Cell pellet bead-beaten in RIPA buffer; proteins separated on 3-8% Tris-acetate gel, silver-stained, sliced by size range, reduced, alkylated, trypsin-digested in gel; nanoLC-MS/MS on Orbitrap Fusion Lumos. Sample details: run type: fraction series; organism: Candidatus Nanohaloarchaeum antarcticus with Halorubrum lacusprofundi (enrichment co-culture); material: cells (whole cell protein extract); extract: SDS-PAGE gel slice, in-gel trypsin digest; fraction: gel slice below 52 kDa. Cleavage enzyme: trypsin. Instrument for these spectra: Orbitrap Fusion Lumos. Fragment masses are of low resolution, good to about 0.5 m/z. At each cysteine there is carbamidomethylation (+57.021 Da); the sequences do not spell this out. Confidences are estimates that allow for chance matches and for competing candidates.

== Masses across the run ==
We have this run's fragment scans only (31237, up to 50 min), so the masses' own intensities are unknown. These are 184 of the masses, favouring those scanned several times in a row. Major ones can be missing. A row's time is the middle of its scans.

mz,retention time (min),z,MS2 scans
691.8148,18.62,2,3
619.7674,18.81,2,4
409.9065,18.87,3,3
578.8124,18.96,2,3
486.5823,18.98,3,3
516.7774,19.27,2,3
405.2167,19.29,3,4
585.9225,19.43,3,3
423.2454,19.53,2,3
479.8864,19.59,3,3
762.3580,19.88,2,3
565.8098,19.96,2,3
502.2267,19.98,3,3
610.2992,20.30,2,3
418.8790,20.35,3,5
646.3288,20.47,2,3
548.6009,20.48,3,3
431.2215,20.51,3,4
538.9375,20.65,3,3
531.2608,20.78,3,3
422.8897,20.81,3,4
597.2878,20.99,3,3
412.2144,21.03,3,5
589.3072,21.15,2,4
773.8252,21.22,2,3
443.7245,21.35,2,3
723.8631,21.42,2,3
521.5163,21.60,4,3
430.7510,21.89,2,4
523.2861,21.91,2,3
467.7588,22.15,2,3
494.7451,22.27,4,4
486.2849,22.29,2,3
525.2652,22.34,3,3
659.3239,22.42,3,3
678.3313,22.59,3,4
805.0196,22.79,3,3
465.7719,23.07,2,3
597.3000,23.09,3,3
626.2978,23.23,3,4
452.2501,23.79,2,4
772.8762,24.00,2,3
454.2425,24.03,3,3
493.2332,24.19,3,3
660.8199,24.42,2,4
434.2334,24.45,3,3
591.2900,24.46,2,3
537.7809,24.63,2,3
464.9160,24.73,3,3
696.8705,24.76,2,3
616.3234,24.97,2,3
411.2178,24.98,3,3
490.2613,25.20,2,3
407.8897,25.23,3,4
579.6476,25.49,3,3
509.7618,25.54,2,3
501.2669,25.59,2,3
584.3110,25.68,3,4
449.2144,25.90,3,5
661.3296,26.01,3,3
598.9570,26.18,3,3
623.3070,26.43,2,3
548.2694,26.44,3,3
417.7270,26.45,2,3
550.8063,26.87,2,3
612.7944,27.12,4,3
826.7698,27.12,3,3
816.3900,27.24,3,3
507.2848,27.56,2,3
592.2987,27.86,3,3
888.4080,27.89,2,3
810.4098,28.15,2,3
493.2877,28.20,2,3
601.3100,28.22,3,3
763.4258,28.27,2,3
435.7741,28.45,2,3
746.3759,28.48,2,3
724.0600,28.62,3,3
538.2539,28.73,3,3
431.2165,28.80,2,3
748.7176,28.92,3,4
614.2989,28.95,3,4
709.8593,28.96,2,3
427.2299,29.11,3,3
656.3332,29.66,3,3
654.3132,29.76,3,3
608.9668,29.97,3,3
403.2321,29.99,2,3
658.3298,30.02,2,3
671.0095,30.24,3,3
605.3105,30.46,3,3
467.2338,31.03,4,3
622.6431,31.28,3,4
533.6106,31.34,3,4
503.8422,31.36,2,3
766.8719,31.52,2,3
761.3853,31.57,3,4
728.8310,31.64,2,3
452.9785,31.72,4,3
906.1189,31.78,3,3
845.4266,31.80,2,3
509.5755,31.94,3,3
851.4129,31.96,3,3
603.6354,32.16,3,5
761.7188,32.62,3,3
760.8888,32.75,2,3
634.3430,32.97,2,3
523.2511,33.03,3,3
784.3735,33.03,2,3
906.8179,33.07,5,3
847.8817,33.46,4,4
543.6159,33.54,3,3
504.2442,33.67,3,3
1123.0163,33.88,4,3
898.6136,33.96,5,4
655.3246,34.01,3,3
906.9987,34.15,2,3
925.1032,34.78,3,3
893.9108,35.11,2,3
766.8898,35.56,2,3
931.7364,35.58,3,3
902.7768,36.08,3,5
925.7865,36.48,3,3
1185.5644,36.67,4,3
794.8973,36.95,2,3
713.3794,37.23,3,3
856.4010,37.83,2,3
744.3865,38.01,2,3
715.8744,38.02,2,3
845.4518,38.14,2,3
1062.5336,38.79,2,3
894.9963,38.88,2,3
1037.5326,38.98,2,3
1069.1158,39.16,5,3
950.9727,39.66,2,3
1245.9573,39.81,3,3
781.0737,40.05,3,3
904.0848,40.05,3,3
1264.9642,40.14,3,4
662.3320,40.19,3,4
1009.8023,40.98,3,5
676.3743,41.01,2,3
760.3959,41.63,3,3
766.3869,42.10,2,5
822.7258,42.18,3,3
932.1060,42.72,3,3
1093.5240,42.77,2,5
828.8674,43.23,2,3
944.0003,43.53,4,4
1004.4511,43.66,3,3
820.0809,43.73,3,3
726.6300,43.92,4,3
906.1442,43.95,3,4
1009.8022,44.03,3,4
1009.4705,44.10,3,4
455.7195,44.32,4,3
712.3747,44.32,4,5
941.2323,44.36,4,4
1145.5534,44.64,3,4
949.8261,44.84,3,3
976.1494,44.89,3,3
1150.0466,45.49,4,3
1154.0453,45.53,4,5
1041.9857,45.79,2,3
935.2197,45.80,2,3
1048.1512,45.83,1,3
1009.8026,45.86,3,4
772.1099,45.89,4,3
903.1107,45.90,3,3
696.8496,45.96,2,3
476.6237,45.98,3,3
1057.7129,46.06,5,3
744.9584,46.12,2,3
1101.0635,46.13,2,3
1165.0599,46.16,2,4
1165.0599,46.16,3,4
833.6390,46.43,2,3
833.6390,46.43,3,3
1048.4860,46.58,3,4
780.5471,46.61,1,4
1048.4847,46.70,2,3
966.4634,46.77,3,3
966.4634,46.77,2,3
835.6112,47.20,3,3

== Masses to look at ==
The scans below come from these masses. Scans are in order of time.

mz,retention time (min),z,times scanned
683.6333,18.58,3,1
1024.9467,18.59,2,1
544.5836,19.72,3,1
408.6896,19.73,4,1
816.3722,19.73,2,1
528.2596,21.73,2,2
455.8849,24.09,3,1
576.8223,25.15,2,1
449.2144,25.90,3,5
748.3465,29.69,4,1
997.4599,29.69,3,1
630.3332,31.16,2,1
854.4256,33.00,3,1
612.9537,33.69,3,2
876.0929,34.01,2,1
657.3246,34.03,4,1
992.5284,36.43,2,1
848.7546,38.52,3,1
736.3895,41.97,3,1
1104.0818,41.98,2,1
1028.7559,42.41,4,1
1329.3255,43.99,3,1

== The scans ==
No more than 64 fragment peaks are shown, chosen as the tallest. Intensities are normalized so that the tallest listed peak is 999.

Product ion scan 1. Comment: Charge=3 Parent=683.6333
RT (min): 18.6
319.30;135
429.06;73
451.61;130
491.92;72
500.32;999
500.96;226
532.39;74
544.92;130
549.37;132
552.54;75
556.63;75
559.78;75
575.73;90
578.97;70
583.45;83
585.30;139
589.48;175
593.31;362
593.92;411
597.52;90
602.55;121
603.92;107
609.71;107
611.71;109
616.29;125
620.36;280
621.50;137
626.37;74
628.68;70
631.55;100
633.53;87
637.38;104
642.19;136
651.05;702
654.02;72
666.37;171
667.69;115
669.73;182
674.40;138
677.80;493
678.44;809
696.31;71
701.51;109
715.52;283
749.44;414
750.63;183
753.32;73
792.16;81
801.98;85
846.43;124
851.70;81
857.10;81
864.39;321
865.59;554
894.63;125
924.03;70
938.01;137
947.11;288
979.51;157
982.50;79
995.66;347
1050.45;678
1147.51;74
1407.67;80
Peptide call: RAEREAGGGDADDEATEGSR - very strong
Peak annotations: b10^2+ 500.32 | b13^2+ 651.05 | y10 1050.45 | parent-H2O^3+ 677.80 | y7 749.44 | b12^2+ 593.31 | y8 864.39 | y19^2+ 947.11 | b14^2+ 715.52 | y6 620.36 | y7 M+1 750.63 | y9 979.51 | y6 M+1 621.50 | b19^2+ or y19-H2O^2+ 938.01 | y3 319.30 | y5 549.37 | b18^2+ 894.63 | y8-H2O 846.43 | y12^2+ 611.71 | y11^2+ 583.45 | b17-H2O^2+ 857.10 | y15 1407.67 | b10-NH3 982.50 | y11-H2O 1147.51 | y5-NH3 532.39 | b7-NH3 753.32

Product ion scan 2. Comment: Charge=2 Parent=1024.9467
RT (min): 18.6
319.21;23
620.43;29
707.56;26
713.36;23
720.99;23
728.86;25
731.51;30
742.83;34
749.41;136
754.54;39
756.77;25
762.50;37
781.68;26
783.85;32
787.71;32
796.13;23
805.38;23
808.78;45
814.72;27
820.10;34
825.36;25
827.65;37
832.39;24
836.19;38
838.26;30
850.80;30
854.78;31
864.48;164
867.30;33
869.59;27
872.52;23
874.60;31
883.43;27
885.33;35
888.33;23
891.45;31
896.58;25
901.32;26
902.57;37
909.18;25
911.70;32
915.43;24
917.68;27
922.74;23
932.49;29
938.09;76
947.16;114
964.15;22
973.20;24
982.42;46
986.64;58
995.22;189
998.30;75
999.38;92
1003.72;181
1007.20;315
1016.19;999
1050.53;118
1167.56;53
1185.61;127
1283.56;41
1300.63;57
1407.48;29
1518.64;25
Same neutral mass as scan 1, in a different charge state and at about the same time. Recurring here: scan 1's y3, y6, y7, y8, y10 and y19^2+.
Peptide call: RAEREAGGGDADDEATEGSR - very strong
Peak annotations: parent-H2O^2+ 1016.19 | y8 864.48 | y7 749.41 | b12 1185.61 | y10 1050.53 | y19^2+ 947.16 | b10 999.38 | b13 1300.63 | b12-H2O 1167.56 | b10-NH3 982.42 | b13-NH3 1283.56 | y7-H2O 731.51 | y6 620.43 | y16-H2O 1518.64 | y3 319.21 | b6 713.36

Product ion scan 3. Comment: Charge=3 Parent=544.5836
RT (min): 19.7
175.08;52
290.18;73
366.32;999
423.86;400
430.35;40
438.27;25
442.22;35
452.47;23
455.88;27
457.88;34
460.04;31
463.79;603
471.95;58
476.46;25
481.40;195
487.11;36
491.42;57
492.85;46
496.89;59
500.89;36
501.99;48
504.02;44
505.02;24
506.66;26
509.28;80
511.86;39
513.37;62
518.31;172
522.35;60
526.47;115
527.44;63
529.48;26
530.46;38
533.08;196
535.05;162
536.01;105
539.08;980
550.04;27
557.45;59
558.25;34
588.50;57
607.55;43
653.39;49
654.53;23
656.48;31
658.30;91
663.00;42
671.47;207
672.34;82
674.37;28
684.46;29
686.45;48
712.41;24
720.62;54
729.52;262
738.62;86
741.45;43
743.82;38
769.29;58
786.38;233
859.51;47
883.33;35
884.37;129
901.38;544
Peptide call: QDGRVDDDGRVEDR - very strong
Peak annotations: y6^2+ 366.32 | y12^3+ 463.79 | b8 901.38 | y7^2+ 423.86 | b13^2+ 729.52 | b7 786.38 | b6 671.47 | y8^2+ 481.40 | y4 518.31 | b8-NH3 884.37 | b6 M+1 672.34 | y2 290.18 | y10^2+ 588.50 | y1 175.08 | y5 674.37

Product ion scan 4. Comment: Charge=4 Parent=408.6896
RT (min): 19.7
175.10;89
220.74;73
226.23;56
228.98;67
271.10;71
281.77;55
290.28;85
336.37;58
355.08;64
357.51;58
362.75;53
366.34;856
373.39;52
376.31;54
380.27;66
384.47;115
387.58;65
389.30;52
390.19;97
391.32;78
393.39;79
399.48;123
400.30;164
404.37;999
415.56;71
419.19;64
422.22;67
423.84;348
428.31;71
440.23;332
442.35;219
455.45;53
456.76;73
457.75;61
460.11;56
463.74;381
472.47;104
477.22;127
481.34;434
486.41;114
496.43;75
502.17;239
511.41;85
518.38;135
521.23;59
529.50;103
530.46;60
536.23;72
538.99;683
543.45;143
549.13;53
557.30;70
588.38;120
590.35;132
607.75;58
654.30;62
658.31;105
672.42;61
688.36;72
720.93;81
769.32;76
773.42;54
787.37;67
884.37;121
Same neutral mass as scan 3, in a different charge state and at about the same time. Shared peaks include scan 3's y1, y2, y4, y6^2+, y7^2+, y8^2+, y10^2+ and y12^3+.
Peptide call: QDGRVDDDGRVEDR - very strong
Peak annotations: parent-H2O^4+ 404.37 | y6^2+ 366.34 | y9^2+ 538.99 | y8^2+ 481.34 | y12^3+ 463.74 | y7^2+ 423.84 | b4-NH3 440.23 | y13^3+ 502.17 | b8-H2O^2+ or b12-H2O^3+ 442.35 | y4 518.38 | y10^2+ 588.38 | y8-H2O^2+ 472.47 | y1 175.10 | y2 290.28 | y3 419.19 | b2-H2O 226.23

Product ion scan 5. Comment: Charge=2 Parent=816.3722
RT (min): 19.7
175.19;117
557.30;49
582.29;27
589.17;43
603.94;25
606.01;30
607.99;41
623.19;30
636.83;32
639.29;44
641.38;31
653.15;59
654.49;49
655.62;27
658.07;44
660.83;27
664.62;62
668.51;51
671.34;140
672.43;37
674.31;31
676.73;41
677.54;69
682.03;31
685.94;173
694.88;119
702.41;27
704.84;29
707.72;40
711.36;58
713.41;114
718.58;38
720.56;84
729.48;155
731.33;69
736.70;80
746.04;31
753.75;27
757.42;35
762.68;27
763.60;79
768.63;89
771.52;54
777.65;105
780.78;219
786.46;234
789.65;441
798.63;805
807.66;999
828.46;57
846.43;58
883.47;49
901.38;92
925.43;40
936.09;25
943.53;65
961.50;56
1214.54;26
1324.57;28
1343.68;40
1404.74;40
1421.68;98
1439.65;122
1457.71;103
Same neutral mass as scan 3, at another charge and at about the same time. Recurring here: that scan's b6, b7, b8, b13^2+, y1 and y5.
Peptide call: QDGRVDDDGRVEDR - very strong
Peak annotations: parent-H2O^2+ 807.66 | b7 786.46 | y12-H2O^2+ 685.94 | b13^2+ 729.48 | b6 671.34 | b13-H2O 1439.65 | y12^2+ 694.88 | y1 175.19 | y6-H2O 713.41 | b13 1457.71 | b8 901.38 | b13-H2O^2+ 720.56 | y6 731.33 | y8-H2O 943.53 | y7 846.43 | y7-H2O 828.46 | y8 961.50 | b8-H2O 883.47 | b6 M+1 672.43 | y5 674.31 | b12-H2O 1324.57

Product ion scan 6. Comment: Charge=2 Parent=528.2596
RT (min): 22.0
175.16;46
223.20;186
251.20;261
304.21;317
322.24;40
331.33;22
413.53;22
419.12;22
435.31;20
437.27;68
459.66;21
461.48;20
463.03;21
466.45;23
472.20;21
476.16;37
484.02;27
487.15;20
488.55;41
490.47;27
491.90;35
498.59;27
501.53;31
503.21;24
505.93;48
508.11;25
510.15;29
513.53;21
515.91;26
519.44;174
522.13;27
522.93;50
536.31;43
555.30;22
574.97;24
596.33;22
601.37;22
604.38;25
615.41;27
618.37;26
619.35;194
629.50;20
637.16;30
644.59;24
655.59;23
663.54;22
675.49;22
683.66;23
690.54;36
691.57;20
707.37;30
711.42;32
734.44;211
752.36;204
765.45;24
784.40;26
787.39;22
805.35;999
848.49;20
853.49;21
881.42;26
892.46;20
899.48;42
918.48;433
Peptide call: HLADVTDER - very strong
Peak annotations: y7 805.35 | y8 918.48 | y2 304.21 | b2 251.20 | y6 734.44 | b7 752.36 | y5 619.35 | a2 223.20 | parent-H2O^2+ 519.44 | b4 437.27 | y1 175.16 | b5 536.31 | b3 322.24 | b8 881.42 | y4-NH3 503.21 | y5-H2O 601.37 | y7-H2O 787.39 | a8 853.49

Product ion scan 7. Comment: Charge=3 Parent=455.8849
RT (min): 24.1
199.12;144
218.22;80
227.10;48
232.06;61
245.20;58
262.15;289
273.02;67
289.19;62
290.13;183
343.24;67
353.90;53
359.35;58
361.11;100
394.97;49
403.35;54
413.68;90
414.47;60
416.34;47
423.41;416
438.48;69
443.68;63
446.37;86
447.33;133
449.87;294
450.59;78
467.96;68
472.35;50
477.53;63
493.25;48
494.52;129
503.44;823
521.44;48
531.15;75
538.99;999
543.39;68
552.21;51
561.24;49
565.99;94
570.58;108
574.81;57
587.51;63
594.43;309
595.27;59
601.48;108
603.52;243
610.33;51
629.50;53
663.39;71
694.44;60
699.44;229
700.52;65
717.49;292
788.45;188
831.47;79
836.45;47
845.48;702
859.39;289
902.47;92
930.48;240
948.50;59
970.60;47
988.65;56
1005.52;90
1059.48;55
Peptide call: CEACGAFRPVAK - very strong
Peak annotations: y10^2+ 538.99 | y9^2+ 503.44 | y8 845.48 | y8^2+ 423.41 | y11-H2O^2+ 594.43 | parent-H2O^3+ 449.87 | y6 717.49 | a2 262.15 | y11^2+ 603.52 | y7 788.45 | b2 290.13 | b11-H2O^2+ 601.48 | b3 361.11 | b10-H2O^2+ 565.99 | y9 1005.52 | y2 218.22 | y6^2+ 359.35 | b10^2+ 574.81 | b11^2+ 610.33 | y7^2+ 394.97

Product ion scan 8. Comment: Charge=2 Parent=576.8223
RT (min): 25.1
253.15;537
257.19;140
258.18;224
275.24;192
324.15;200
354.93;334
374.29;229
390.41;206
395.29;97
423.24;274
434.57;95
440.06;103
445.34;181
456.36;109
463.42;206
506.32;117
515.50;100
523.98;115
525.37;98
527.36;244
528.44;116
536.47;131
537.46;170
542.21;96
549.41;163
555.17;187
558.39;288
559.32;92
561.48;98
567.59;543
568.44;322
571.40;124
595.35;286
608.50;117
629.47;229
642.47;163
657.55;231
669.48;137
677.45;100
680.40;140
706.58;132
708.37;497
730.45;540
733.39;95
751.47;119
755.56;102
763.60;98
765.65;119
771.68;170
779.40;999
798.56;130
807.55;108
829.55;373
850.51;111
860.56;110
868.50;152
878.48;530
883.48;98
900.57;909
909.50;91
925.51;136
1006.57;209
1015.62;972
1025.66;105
Peptide call: HDAVTALAVQK - very strong
Peak annotations: b8 779.40 | y10 1015.62 | y9 900.57 | parent-H2O^2+ 567.59 | y7 730.45 | b2 253.15 | b9 878.48 | b7 708.37 | y8 829.55 | b7^2+ 354.93 | y5 558.39 | b6 595.35 | b4 423.24 | y3 374.29 | y6 629.47 | y2-NH3 258.18 | b10 1006.57 | b3 324.15 | y2 275.24 | y4 445.34 | y2-H2O 257.19 | b5-H2O 506.32 | b9-H2O 860.56 | a4 395.29 | y5 M+1 559.32

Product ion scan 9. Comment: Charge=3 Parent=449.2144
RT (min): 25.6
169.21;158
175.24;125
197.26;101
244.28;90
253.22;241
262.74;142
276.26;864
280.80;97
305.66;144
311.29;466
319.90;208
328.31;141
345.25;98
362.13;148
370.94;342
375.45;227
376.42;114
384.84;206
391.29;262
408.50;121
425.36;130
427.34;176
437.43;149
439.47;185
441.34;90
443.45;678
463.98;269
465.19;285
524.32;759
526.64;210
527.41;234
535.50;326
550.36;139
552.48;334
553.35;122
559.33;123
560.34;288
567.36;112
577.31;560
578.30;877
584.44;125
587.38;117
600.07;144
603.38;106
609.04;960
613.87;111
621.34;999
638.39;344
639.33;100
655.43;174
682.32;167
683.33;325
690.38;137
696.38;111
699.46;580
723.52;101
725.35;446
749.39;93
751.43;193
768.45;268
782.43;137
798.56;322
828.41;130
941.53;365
Peptide call: HDPDLFPPHDR - very strong
Peak annotations: y5 621.34 | b5 578.30 | y4 524.32 | parent-H2O^3+ 443.45 | b10-H2O^2+ 577.31 | y5^2+ 311.29 | b6 725.35 | b4 465.19 | y6 768.45 | b2 253.22 | y6^2+ 384.84 | y6-NH3 751.43 | y3 427.34 | y4^2+ 262.74 | y1 175.24 | b5-H2O^2+ 280.80 | y7^2+ 441.34

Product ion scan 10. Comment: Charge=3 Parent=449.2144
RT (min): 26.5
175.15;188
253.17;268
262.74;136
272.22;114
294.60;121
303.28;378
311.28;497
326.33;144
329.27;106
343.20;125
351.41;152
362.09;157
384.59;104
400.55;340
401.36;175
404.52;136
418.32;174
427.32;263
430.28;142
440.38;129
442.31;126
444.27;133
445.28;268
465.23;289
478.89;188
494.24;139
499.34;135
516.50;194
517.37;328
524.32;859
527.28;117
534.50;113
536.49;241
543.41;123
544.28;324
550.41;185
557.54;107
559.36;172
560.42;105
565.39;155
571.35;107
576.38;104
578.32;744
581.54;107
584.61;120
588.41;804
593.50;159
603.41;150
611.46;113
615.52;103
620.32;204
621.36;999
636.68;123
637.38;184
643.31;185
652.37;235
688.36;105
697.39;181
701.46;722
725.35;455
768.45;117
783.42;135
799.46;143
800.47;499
The same precursor as scan 9. The peaks in common include that scan's b5, b6, y1, y3, y4, y5, y5^2+ and y6.
Peptide call: HDPDLFPPHDR - very strong
Peak annotations: y5 621.36 | y4 524.32 | b5 578.32 | y5^2+ 311.28 | b6 725.35 | b4 465.23 | b2 253.17 | y3 427.32 | y1 175.15 | y6 768.45 | y2-H2O 272.22

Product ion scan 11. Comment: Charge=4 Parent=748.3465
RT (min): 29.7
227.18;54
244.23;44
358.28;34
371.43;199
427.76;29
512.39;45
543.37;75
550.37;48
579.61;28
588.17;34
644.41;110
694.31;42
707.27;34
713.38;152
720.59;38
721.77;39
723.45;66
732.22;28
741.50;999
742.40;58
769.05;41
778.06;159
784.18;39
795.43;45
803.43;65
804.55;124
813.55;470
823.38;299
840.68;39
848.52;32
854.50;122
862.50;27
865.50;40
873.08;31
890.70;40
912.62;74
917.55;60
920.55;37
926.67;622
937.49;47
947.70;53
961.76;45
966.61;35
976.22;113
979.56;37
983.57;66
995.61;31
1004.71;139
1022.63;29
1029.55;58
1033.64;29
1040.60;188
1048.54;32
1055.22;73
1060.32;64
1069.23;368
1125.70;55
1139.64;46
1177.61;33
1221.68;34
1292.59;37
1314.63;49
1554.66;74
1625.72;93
Peptide call: YRDDGSEPKEDFDAPEVGELPTGQGGPK - very strong
Peak annotations: y8 741.50 | b16^2+ 926.67 | b14^2+ 813.55 | b19^2+ 1069.23 | b7 823.38 | y8^2+ 371.43 | y11 1040.60 | b13^2+ 778.06 | b19^3+ 713.38 | b18^2+ 1004.71 | b14-H2O^2+ 804.55 | y9 854.50 | b17^2+ 976.22 | y7 644.41 | b14 1625.72 | y6 543.37 | b13 1554.66 | y10 983.57 | b16-H2O^2+ 917.55 | y8 M+1 742.40 | b20^2+ 1125.70 | y2-NH3 227.18 | b4 550.37 | y12 1139.64 | y2 244.23 | b6 694.31 | b11 1292.59 | b8 920.55 | y10-NH3 966.61 | y4 358.28 | b10 1177.61 | b9 1048.54 | b18-H2O^2+ 995.61 | y9^2+ 427.76 | y11-H2O 1022.63

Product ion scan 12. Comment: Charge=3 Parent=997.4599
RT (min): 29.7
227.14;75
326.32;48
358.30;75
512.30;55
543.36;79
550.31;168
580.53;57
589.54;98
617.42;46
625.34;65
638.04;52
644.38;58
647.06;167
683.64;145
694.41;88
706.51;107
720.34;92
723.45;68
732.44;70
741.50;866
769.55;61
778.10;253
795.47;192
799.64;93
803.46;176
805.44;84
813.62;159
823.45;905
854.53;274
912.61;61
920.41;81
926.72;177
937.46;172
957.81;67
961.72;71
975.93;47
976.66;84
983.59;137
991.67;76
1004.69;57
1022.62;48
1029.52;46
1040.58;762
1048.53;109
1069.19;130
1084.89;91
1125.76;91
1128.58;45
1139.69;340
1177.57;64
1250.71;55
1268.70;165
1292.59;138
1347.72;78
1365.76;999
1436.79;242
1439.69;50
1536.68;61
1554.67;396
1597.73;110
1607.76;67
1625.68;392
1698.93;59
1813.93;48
Same neutral mass as scan 11, in a different charge state and at about the same time. Shared peaks include that scan's y4, y6, y7, y8, y9, y10, y11 and y12.
Peptide call: YRDDGSEPKEDFDAPEVGELPTGQGGPK - very strong
Peak annotations: y14 1365.76 | b7 823.45 | y8 741.50 | y11 1040.58 | b13 1554.67 | b14 1625.68 | y12 1139.69 | y9 854.53 | b13^2+ 778.10 | y15 1436.79 | y23^3+ or a7 795.47 | b16^2+ 926.72 | y27-H2O^3+ or y27-NH3^3+ 937.46 | b4 550.31 | b11^2+ 647.06 | y13 1268.70 | b14^2+ 813.62 | y14^2+ 683.64 | b11 1292.59 | y10 983.59 | b19^2+ 1069.19 | a14 1597.73 | b9 1048.53 | b10^2+ 589.54 | b12^2+ 720.34 | y21^2+ 1084.89 | b20^2+ 1125.76 | b6 694.41 | b7-H2O 805.44 | b8 920.41 | y6 543.36 | y14-H2O 1347.72 | parent-H2O^3+ 991.67 | y4 358.30 | y2-NH3 227.14 | b14-H2O 1607.76 | b10 1177.57 | b13-H2O 1536.68 | y17 1698.93 | y7 644.38 | b18^2+ 1004.69 | y13-H2O 1250.71 | b12 1439.69 | y11-H2O 1022.62 | y18 1813.93 | b17^2+ 975.93

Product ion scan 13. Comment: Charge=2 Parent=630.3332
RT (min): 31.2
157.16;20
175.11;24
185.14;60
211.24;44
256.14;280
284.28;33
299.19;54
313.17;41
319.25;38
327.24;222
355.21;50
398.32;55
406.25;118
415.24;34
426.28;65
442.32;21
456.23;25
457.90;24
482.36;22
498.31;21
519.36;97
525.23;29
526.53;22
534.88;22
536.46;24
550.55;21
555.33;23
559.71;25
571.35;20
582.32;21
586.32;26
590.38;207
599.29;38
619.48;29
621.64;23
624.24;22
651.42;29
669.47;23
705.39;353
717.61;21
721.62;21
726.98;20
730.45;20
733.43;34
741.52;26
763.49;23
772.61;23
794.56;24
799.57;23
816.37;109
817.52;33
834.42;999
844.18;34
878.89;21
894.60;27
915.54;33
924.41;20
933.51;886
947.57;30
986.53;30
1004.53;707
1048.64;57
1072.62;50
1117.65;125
Peptide call: AALAVEDALSGSR - very strong
Peak annotations: y8 834.42 | y9 933.51 | y10 1004.53 | y7 705.39 | b3 256.14 | b4 327.24 | y6 590.38 | y11 1117.65 | y4 406.25 | y8-H2O 816.37 | y5 519.36 | b5 426.28 | a5 398.32 | a4 299.19 | y3 319.25 | y9-H2O 915.54 | y8-H2O M+1 817.52 | y10-H2O 986.53 | b8 741.52 | y1 175.11 | b6 555.33 | y1-H2O 157.16 | b10-NH3 924.41

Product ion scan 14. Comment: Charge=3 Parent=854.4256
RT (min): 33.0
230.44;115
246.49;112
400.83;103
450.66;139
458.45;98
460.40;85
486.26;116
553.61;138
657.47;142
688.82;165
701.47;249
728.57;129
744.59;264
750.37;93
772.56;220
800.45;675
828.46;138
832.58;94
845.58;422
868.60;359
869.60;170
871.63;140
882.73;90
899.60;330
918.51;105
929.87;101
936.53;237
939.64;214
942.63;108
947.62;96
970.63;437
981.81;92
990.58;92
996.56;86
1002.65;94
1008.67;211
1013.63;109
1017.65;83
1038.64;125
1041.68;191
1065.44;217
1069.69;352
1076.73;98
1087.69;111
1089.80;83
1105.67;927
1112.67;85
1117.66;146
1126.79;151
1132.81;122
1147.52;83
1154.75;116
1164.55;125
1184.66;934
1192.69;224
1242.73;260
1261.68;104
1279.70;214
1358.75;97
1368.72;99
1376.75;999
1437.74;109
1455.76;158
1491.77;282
Peptide call: DRGDTVGVVAVDPSSPYTGGAVLGDR selected as M+1 - very strong
Peak annotations: y14 1376.75 | b12 1184.66 | y11 1105.67 | b8 800.45 | b10 970.63 | y9 845.58 | b11 1069.69 | b9 899.60 | y15 1491.77 | y8 744.59 | b7 701.47 | y12 1192.69 | y13 1279.70 | y10 or y21^2+ 1008.67 | a11 1041.68 | y14^2+ 688.82 | b15 1455.76 | y11^2+ 553.61 | b15^2+ 728.57 | y11-H2O 1087.69 | a10 942.63 | y13-H2O 1261.68 | b8^2+ 400.83 | b14 1368.72 | y14-H2O 1358.75 | y10-H2O 990.58 | y4 460.40

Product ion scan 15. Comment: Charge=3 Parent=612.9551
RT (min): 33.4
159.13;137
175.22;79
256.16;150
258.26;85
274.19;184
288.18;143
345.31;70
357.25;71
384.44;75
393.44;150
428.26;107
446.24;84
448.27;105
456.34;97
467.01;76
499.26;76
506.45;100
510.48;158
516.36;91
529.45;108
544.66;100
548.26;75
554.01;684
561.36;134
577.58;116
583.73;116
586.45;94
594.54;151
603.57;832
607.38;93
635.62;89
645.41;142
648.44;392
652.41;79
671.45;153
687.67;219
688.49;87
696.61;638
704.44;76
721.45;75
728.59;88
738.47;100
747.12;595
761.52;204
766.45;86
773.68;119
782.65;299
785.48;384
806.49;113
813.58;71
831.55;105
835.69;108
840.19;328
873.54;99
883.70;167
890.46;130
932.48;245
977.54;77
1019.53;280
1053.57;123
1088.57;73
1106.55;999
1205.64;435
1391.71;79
Peptide call: ASDATWVSSFHSLASDR - very strong
Peak annotations: y10 1106.55 | y11^2+ 603.57 | y10^2+ 554.01 | y12^2+ 696.61 | y13^2+ 747.12 | y11 1205.64 | y6 648.44 | y7 785.48 | y15^2+ 840.19 | y14^2+ 782.65 | y9 1019.53 | y8 932.48 | b3 274.19 | y16^2+ 883.70 | y9^2+ 510.48 | y11-H2O^2+ 594.54 | b3-H2O 256.16 | y7^2+ 393.44 | y5 561.36 | b5-H2O 428.26 | y4 448.27 | b11-H2O^2+ 586.45 | parent-H2O^3+ 607.38 | b5 446.24 | y1 175.22 | y12 1391.71 | y8^2+ 467.01 | y10-H2O 1088.57 | b4 345.31

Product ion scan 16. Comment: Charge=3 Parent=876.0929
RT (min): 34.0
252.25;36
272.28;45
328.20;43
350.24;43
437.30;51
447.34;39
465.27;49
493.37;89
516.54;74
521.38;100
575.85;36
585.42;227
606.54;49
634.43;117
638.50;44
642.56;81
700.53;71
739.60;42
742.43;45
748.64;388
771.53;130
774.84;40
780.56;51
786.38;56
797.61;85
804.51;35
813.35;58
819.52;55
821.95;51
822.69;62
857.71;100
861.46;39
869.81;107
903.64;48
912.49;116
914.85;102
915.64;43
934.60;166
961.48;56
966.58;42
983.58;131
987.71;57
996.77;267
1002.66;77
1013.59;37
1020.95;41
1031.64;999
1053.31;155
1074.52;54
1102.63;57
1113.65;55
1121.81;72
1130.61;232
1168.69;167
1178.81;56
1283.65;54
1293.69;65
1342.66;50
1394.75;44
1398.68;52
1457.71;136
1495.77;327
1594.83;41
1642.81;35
Peptide call: AVVNHLYDAFPDDHPYADLTVPR selected as M+1 - very strong
Peak annotations: y9 1031.64 | y13^2+ 748.64 | y13 1495.77 | y17^2+ 996.77 | b10 1130.61 | y5 585.42 | y10 1168.69 | y8 934.60 | y18^2+ 1053.31 | b13 1457.71 | b9 983.58 | y7 771.53 | b6 634.43 | b8 912.49 | parent-H2O^3+ 869.81 | y16^2+ 914.85 | y15^2+ 857.71 | b5 521.38 | a5 493.37 | b7 797.61 | y11^2+ 642.56 | y9^2+ 516.54 | y19^2+ 1121.81 | y6 700.53 | y17-H2O^2+ 987.71 | a10 1102.63 | y20^2+ 1178.81 | b10-NH3 1113.65 | y11 1283.65 | y12 1398.68 | y14^2+ 821.95 | b12 1342.66 | y2 272.28 | y13-H2O^2+ 739.60 | b9-NH3 966.58 | b14 1594.83 | b18^2+ 1020.95 | y9-H2O 1013.59 | b3-H2O 252.25 | y14 1642.81

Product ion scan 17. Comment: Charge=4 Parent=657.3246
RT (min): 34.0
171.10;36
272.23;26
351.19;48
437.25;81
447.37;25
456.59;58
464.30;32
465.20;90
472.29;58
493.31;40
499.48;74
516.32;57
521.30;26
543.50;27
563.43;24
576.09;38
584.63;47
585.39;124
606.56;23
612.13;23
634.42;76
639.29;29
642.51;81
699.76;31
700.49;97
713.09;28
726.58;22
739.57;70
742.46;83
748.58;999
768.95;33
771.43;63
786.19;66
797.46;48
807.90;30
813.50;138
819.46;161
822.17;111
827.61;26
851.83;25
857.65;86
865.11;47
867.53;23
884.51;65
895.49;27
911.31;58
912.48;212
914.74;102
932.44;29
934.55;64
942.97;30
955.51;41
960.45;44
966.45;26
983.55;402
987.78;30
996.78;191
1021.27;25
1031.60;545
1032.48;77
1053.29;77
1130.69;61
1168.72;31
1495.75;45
Peptide call: AVVNHLYDAFPDDHPYADLTVPR selected as M+1 - very strong
Peak annotations: y13^2+ 748.58 | y9 1031.60 | b9 983.55 | b8 912.48 | y17^2+ 996.78 | y21^3+ 819.46 | y5 585.39 | y14^2+ 822.17 | y16^2+ 914.74 | y6 700.49 | y15^2+ 857.65 | y19-H2O^3+ or y19-NH3^3+ 742.46 | y11^2+ 642.51 | y18^2+ 1053.29 | y9 M+1 1032.48 | b6 634.42 | a8 884.51 | y8 934.55 | y7 771.43 | b10 1130.69 | y4 472.29 | y9^2+ 516.32 | b7 797.46 | y13 1495.75 | b2 171.10 | b8-NH3 895.49 | y2 272.23 | b9-NH3 966.45 | b5 521.30

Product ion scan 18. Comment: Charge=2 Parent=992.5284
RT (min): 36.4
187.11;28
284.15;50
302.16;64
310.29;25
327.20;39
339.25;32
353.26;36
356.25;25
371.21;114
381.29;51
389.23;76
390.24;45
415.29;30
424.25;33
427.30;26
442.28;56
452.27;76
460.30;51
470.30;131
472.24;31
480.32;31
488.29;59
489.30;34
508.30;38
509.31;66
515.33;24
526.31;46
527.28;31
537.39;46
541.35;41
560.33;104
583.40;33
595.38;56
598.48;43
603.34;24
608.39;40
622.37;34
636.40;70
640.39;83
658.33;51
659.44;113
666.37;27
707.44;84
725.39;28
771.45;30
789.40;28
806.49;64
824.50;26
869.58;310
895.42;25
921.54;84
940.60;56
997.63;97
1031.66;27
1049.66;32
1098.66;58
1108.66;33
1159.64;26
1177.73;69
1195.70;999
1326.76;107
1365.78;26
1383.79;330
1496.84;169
Peptide call: SVDSVIGMPTGAPIVAVDAGK - moderate or SVDSVIGMPTGAPLVAVDAGK - very weak
Peak annotations for the first candidate: y13 1195.70 | y15 1383.79 | y9 869.58 | y16 1496.84 | b5-H2O 470.30 | b4-H2O 371.21 | y7 659.44 | y14 1326.76 | y6 560.33 | y11 997.63 | b7-H2O 640.39 | b4 389.23 | y13-H2O 1177.73 | b3 302.16 | b5 488.29 | y12 1098.66 | y10 940.60 | a5 460.30 | b7 658.33 | b3-H2O 284.15 | y4 390.24 | y13^2+ 598.48 | y5 489.30 | b6-H2O 583.40 | y5-NH3 472.24 | b8-H2O 771.45 | b8 789.40 | y15-H2O 1365.78

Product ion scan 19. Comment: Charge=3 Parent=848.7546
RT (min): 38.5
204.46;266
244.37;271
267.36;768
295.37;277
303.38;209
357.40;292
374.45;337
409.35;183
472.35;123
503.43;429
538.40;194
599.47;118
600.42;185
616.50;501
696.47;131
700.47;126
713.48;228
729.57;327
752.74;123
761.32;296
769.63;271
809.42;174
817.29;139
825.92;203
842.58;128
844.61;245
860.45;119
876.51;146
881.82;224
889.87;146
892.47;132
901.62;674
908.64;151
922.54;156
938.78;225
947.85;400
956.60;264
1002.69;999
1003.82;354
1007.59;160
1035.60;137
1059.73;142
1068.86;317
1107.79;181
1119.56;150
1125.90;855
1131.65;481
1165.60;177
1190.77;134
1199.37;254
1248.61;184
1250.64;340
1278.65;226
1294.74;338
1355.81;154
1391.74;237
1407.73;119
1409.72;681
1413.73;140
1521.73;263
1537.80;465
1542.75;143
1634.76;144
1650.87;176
Peptide call: no confident match

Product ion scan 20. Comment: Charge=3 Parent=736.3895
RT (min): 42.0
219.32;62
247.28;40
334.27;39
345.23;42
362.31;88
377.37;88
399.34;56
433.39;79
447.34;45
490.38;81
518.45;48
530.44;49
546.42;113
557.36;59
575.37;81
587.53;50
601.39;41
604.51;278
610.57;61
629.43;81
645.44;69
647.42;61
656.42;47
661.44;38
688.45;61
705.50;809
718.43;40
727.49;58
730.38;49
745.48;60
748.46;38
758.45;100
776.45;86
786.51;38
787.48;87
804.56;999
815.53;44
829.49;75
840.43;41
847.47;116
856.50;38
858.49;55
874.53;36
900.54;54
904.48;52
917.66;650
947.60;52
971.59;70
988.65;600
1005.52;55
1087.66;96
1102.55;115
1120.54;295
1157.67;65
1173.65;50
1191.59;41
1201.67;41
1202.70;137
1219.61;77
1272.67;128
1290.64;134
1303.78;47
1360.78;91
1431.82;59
Peptide call: VFDALTEAGTDVAIVTNLTTR - very strong
Peak annotations: y7 804.56 | y6 705.50 | y8 917.66 | y9 988.65 | b11 1120.54 | y5 604.51 | y11 1202.70 | b13 1290.64 | b13-H2O 1272.67 | b8 847.47 | b11-H2O 1102.55 | b5 546.42 | b7-H2O 758.45 | y10 1087.66 | y13 1360.78 | b3 362.31 | y3 377.37 | y7-NH3 787.48 | b7 776.45 | y4 490.38 | b6-H2O 629.43 | b4 433.39 | b12 1219.61 | b8-H2O 829.49 | y9-NH3 971.59 | b6 647.42 | y6-NH3 688.45 | b12^2+ 610.57 | y14 1431.82 | b10 1005.52 | y8-NH3 900.54 | b9 904.48 | y12 1303.78 | b12-H2O 1201.67 | b2 247.28 | a3 334.27 | y7-H2O 786.51 | a7 748.46

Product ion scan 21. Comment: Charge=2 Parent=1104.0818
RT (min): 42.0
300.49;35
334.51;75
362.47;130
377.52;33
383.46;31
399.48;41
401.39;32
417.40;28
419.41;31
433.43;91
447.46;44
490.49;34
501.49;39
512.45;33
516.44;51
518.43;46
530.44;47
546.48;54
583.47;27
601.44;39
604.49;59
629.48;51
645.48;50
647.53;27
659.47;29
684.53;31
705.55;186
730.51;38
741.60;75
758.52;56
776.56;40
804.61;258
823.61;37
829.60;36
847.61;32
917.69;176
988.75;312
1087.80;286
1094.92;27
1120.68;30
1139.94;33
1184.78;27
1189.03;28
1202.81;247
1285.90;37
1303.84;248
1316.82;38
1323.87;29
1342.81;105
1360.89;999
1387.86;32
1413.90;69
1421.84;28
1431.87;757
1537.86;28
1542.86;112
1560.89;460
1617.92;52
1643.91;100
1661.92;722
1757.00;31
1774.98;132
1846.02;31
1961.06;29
The same neutral mass as scan 20, in a different charge state and at about the same time. The peaks in common include that scan's y7, y8, y9, y10, y11, y12, y13 and y14.
Peptide call: VFDALTEAGTDVAIVTNLTTR - very strong
Peak annotations: y13 1360.89 | y14 1431.87 | y16 1661.92 | y15 1560.89 | y9 988.75 | y10 1087.80 | y7 804.61 | y12 1303.84 | y11 1202.81 | y6 705.55 | y8 917.69 | y17 1774.98 | b3 362.47 | y15-H2O 1542.86 | y13-H2O 1342.81 | y16-H2O 1643.91 | b4 433.43 | y14-H2O 1413.90 | y5 604.49 | b7-H2O 758.52 | b5 546.48 | b6-H2O 629.48 | a5 518.43 | b7 776.56 | y12-H2O 1285.90 | b8-H2O 829.60 | y4 490.49 | y3 377.52 | b8 847.61 | y18 1846.02 | y17-H2O 1757.00 | b11 1120.68 | y19 1961.06 | y11-H2O 1184.78 | b6 647.53

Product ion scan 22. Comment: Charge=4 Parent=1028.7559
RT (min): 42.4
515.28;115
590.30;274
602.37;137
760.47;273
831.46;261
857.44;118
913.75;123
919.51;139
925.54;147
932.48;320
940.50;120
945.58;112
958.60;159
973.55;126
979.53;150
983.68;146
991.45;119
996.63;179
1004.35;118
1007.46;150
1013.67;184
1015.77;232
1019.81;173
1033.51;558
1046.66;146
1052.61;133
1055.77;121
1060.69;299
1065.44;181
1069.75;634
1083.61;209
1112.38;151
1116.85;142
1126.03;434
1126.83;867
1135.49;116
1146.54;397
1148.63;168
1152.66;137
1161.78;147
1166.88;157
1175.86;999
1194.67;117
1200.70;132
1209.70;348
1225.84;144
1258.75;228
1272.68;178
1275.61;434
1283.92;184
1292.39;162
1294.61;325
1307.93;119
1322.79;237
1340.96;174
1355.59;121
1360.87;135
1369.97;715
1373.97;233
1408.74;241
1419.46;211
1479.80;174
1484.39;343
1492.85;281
Peptide call: GYPVLKEADDALVSQAEHTLLVTDDGVEITTAGIHDFDG - very strong
Peak annotations: b22^2+ 1175.86 | b26^2+ 1369.97 | b20^2+ 1069.75 | y10 1033.51 | y12 1275.61 | b21^2+ 1126.03 | y11 1146.54 | y9 932.48 | y5 590.30 | y7 760.47 | y8 831.46 | b27^2+ 1419.46 | b24^2+ 1283.92 | b12 1272.68 | b22-H2O^2+ 1166.88 | b26-H2O^2+ 1360.87 | b9 973.55 | a9 945.58

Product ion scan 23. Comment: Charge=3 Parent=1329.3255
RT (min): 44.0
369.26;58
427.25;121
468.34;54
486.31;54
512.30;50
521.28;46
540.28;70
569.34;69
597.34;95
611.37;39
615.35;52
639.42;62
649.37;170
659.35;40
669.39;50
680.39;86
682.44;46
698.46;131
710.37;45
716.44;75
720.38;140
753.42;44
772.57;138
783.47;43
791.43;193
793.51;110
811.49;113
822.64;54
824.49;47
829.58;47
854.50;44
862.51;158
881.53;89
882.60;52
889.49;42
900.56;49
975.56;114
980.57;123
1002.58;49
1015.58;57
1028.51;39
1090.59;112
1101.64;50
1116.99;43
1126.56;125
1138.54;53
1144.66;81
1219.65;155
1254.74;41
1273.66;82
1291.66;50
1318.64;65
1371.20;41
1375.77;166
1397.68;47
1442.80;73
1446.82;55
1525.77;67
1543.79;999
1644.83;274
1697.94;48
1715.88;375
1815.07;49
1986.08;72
Peptide call: TITAVETIADEFPDVDIVAGNVATPAGVEDLAAAGADCVK - very strong
Peak annotations: y16 1543.79 | y18 1715.88 | y17 1644.83 | y8 791.43 | y6 649.37 | y14 1375.77 | y9 862.51 | y12 1219.65 | y7 720.38 | y16^2+ 772.57 | b7-H2O 698.46 | y10 975.56 | b8-H2O 811.49 | y11 1090.59 | b6-H2O 597.34 | b12-H2O 1273.66 | b11 1144.66 | b7 716.44 | y21 1986.08 | y16-H2O 1525.77 | y13 1318.64 | b4-H2O 369.26 | b10 1015.58 | y15 1446.82 | b5 486.31 | b5-H2O 468.34 | b6 615.35 | b12 1291.66 | y19 1815.07 | b9 900.56 | b8 829.58 | y4 521.28

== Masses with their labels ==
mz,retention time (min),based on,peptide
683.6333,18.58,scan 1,RAEREAGGGDADDEATEGSR
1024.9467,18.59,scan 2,RAEREAGGGDADDEATEGSR
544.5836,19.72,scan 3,QDGRVDDDGRVEDR
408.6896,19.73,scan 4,QDGRVDDDGRVEDR
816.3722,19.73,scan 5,QDGRVDDDGRVEDR
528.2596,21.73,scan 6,HLADVTDER
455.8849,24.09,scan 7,CEACGAFRPVAK
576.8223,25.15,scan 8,HDAVTALAVQK
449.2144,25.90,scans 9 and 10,HDPDLFPPHDR
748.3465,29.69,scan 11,YRDDGSEPKEDFDAPEVGELPTGQGGPK
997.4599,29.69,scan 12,YRDDGSEPKEDFDAPEVGELPTGQGGPK
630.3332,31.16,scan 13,AALAVEDALSGSR
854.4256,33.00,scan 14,DRGDTVGVVAVDPSSPYTGGAVLGDR selected as M+1
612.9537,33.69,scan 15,ASDATWVSSFHSLASDR
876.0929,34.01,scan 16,AVVNHLYDAFPDDHPYADLTVPR selected as M+1
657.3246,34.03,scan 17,AVVNHLYDAFPDDHPYADLTVPR selected as M+1
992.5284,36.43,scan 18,SVDSVIGMPTGAPIVAVDAGK (I or L uncertain)
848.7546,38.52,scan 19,unassigned
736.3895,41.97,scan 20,VFDALTEAGTDVAIVTNLTTR
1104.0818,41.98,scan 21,VFDALTEAGTDVAIVTNLTTR
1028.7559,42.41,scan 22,GYPVLKEADDALVSQAEHTLLVTDDGVEITTAGIHDFDG
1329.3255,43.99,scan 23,TITAVETIADEFPDVDIVAGNVATPAGVEDLAAAGADCVK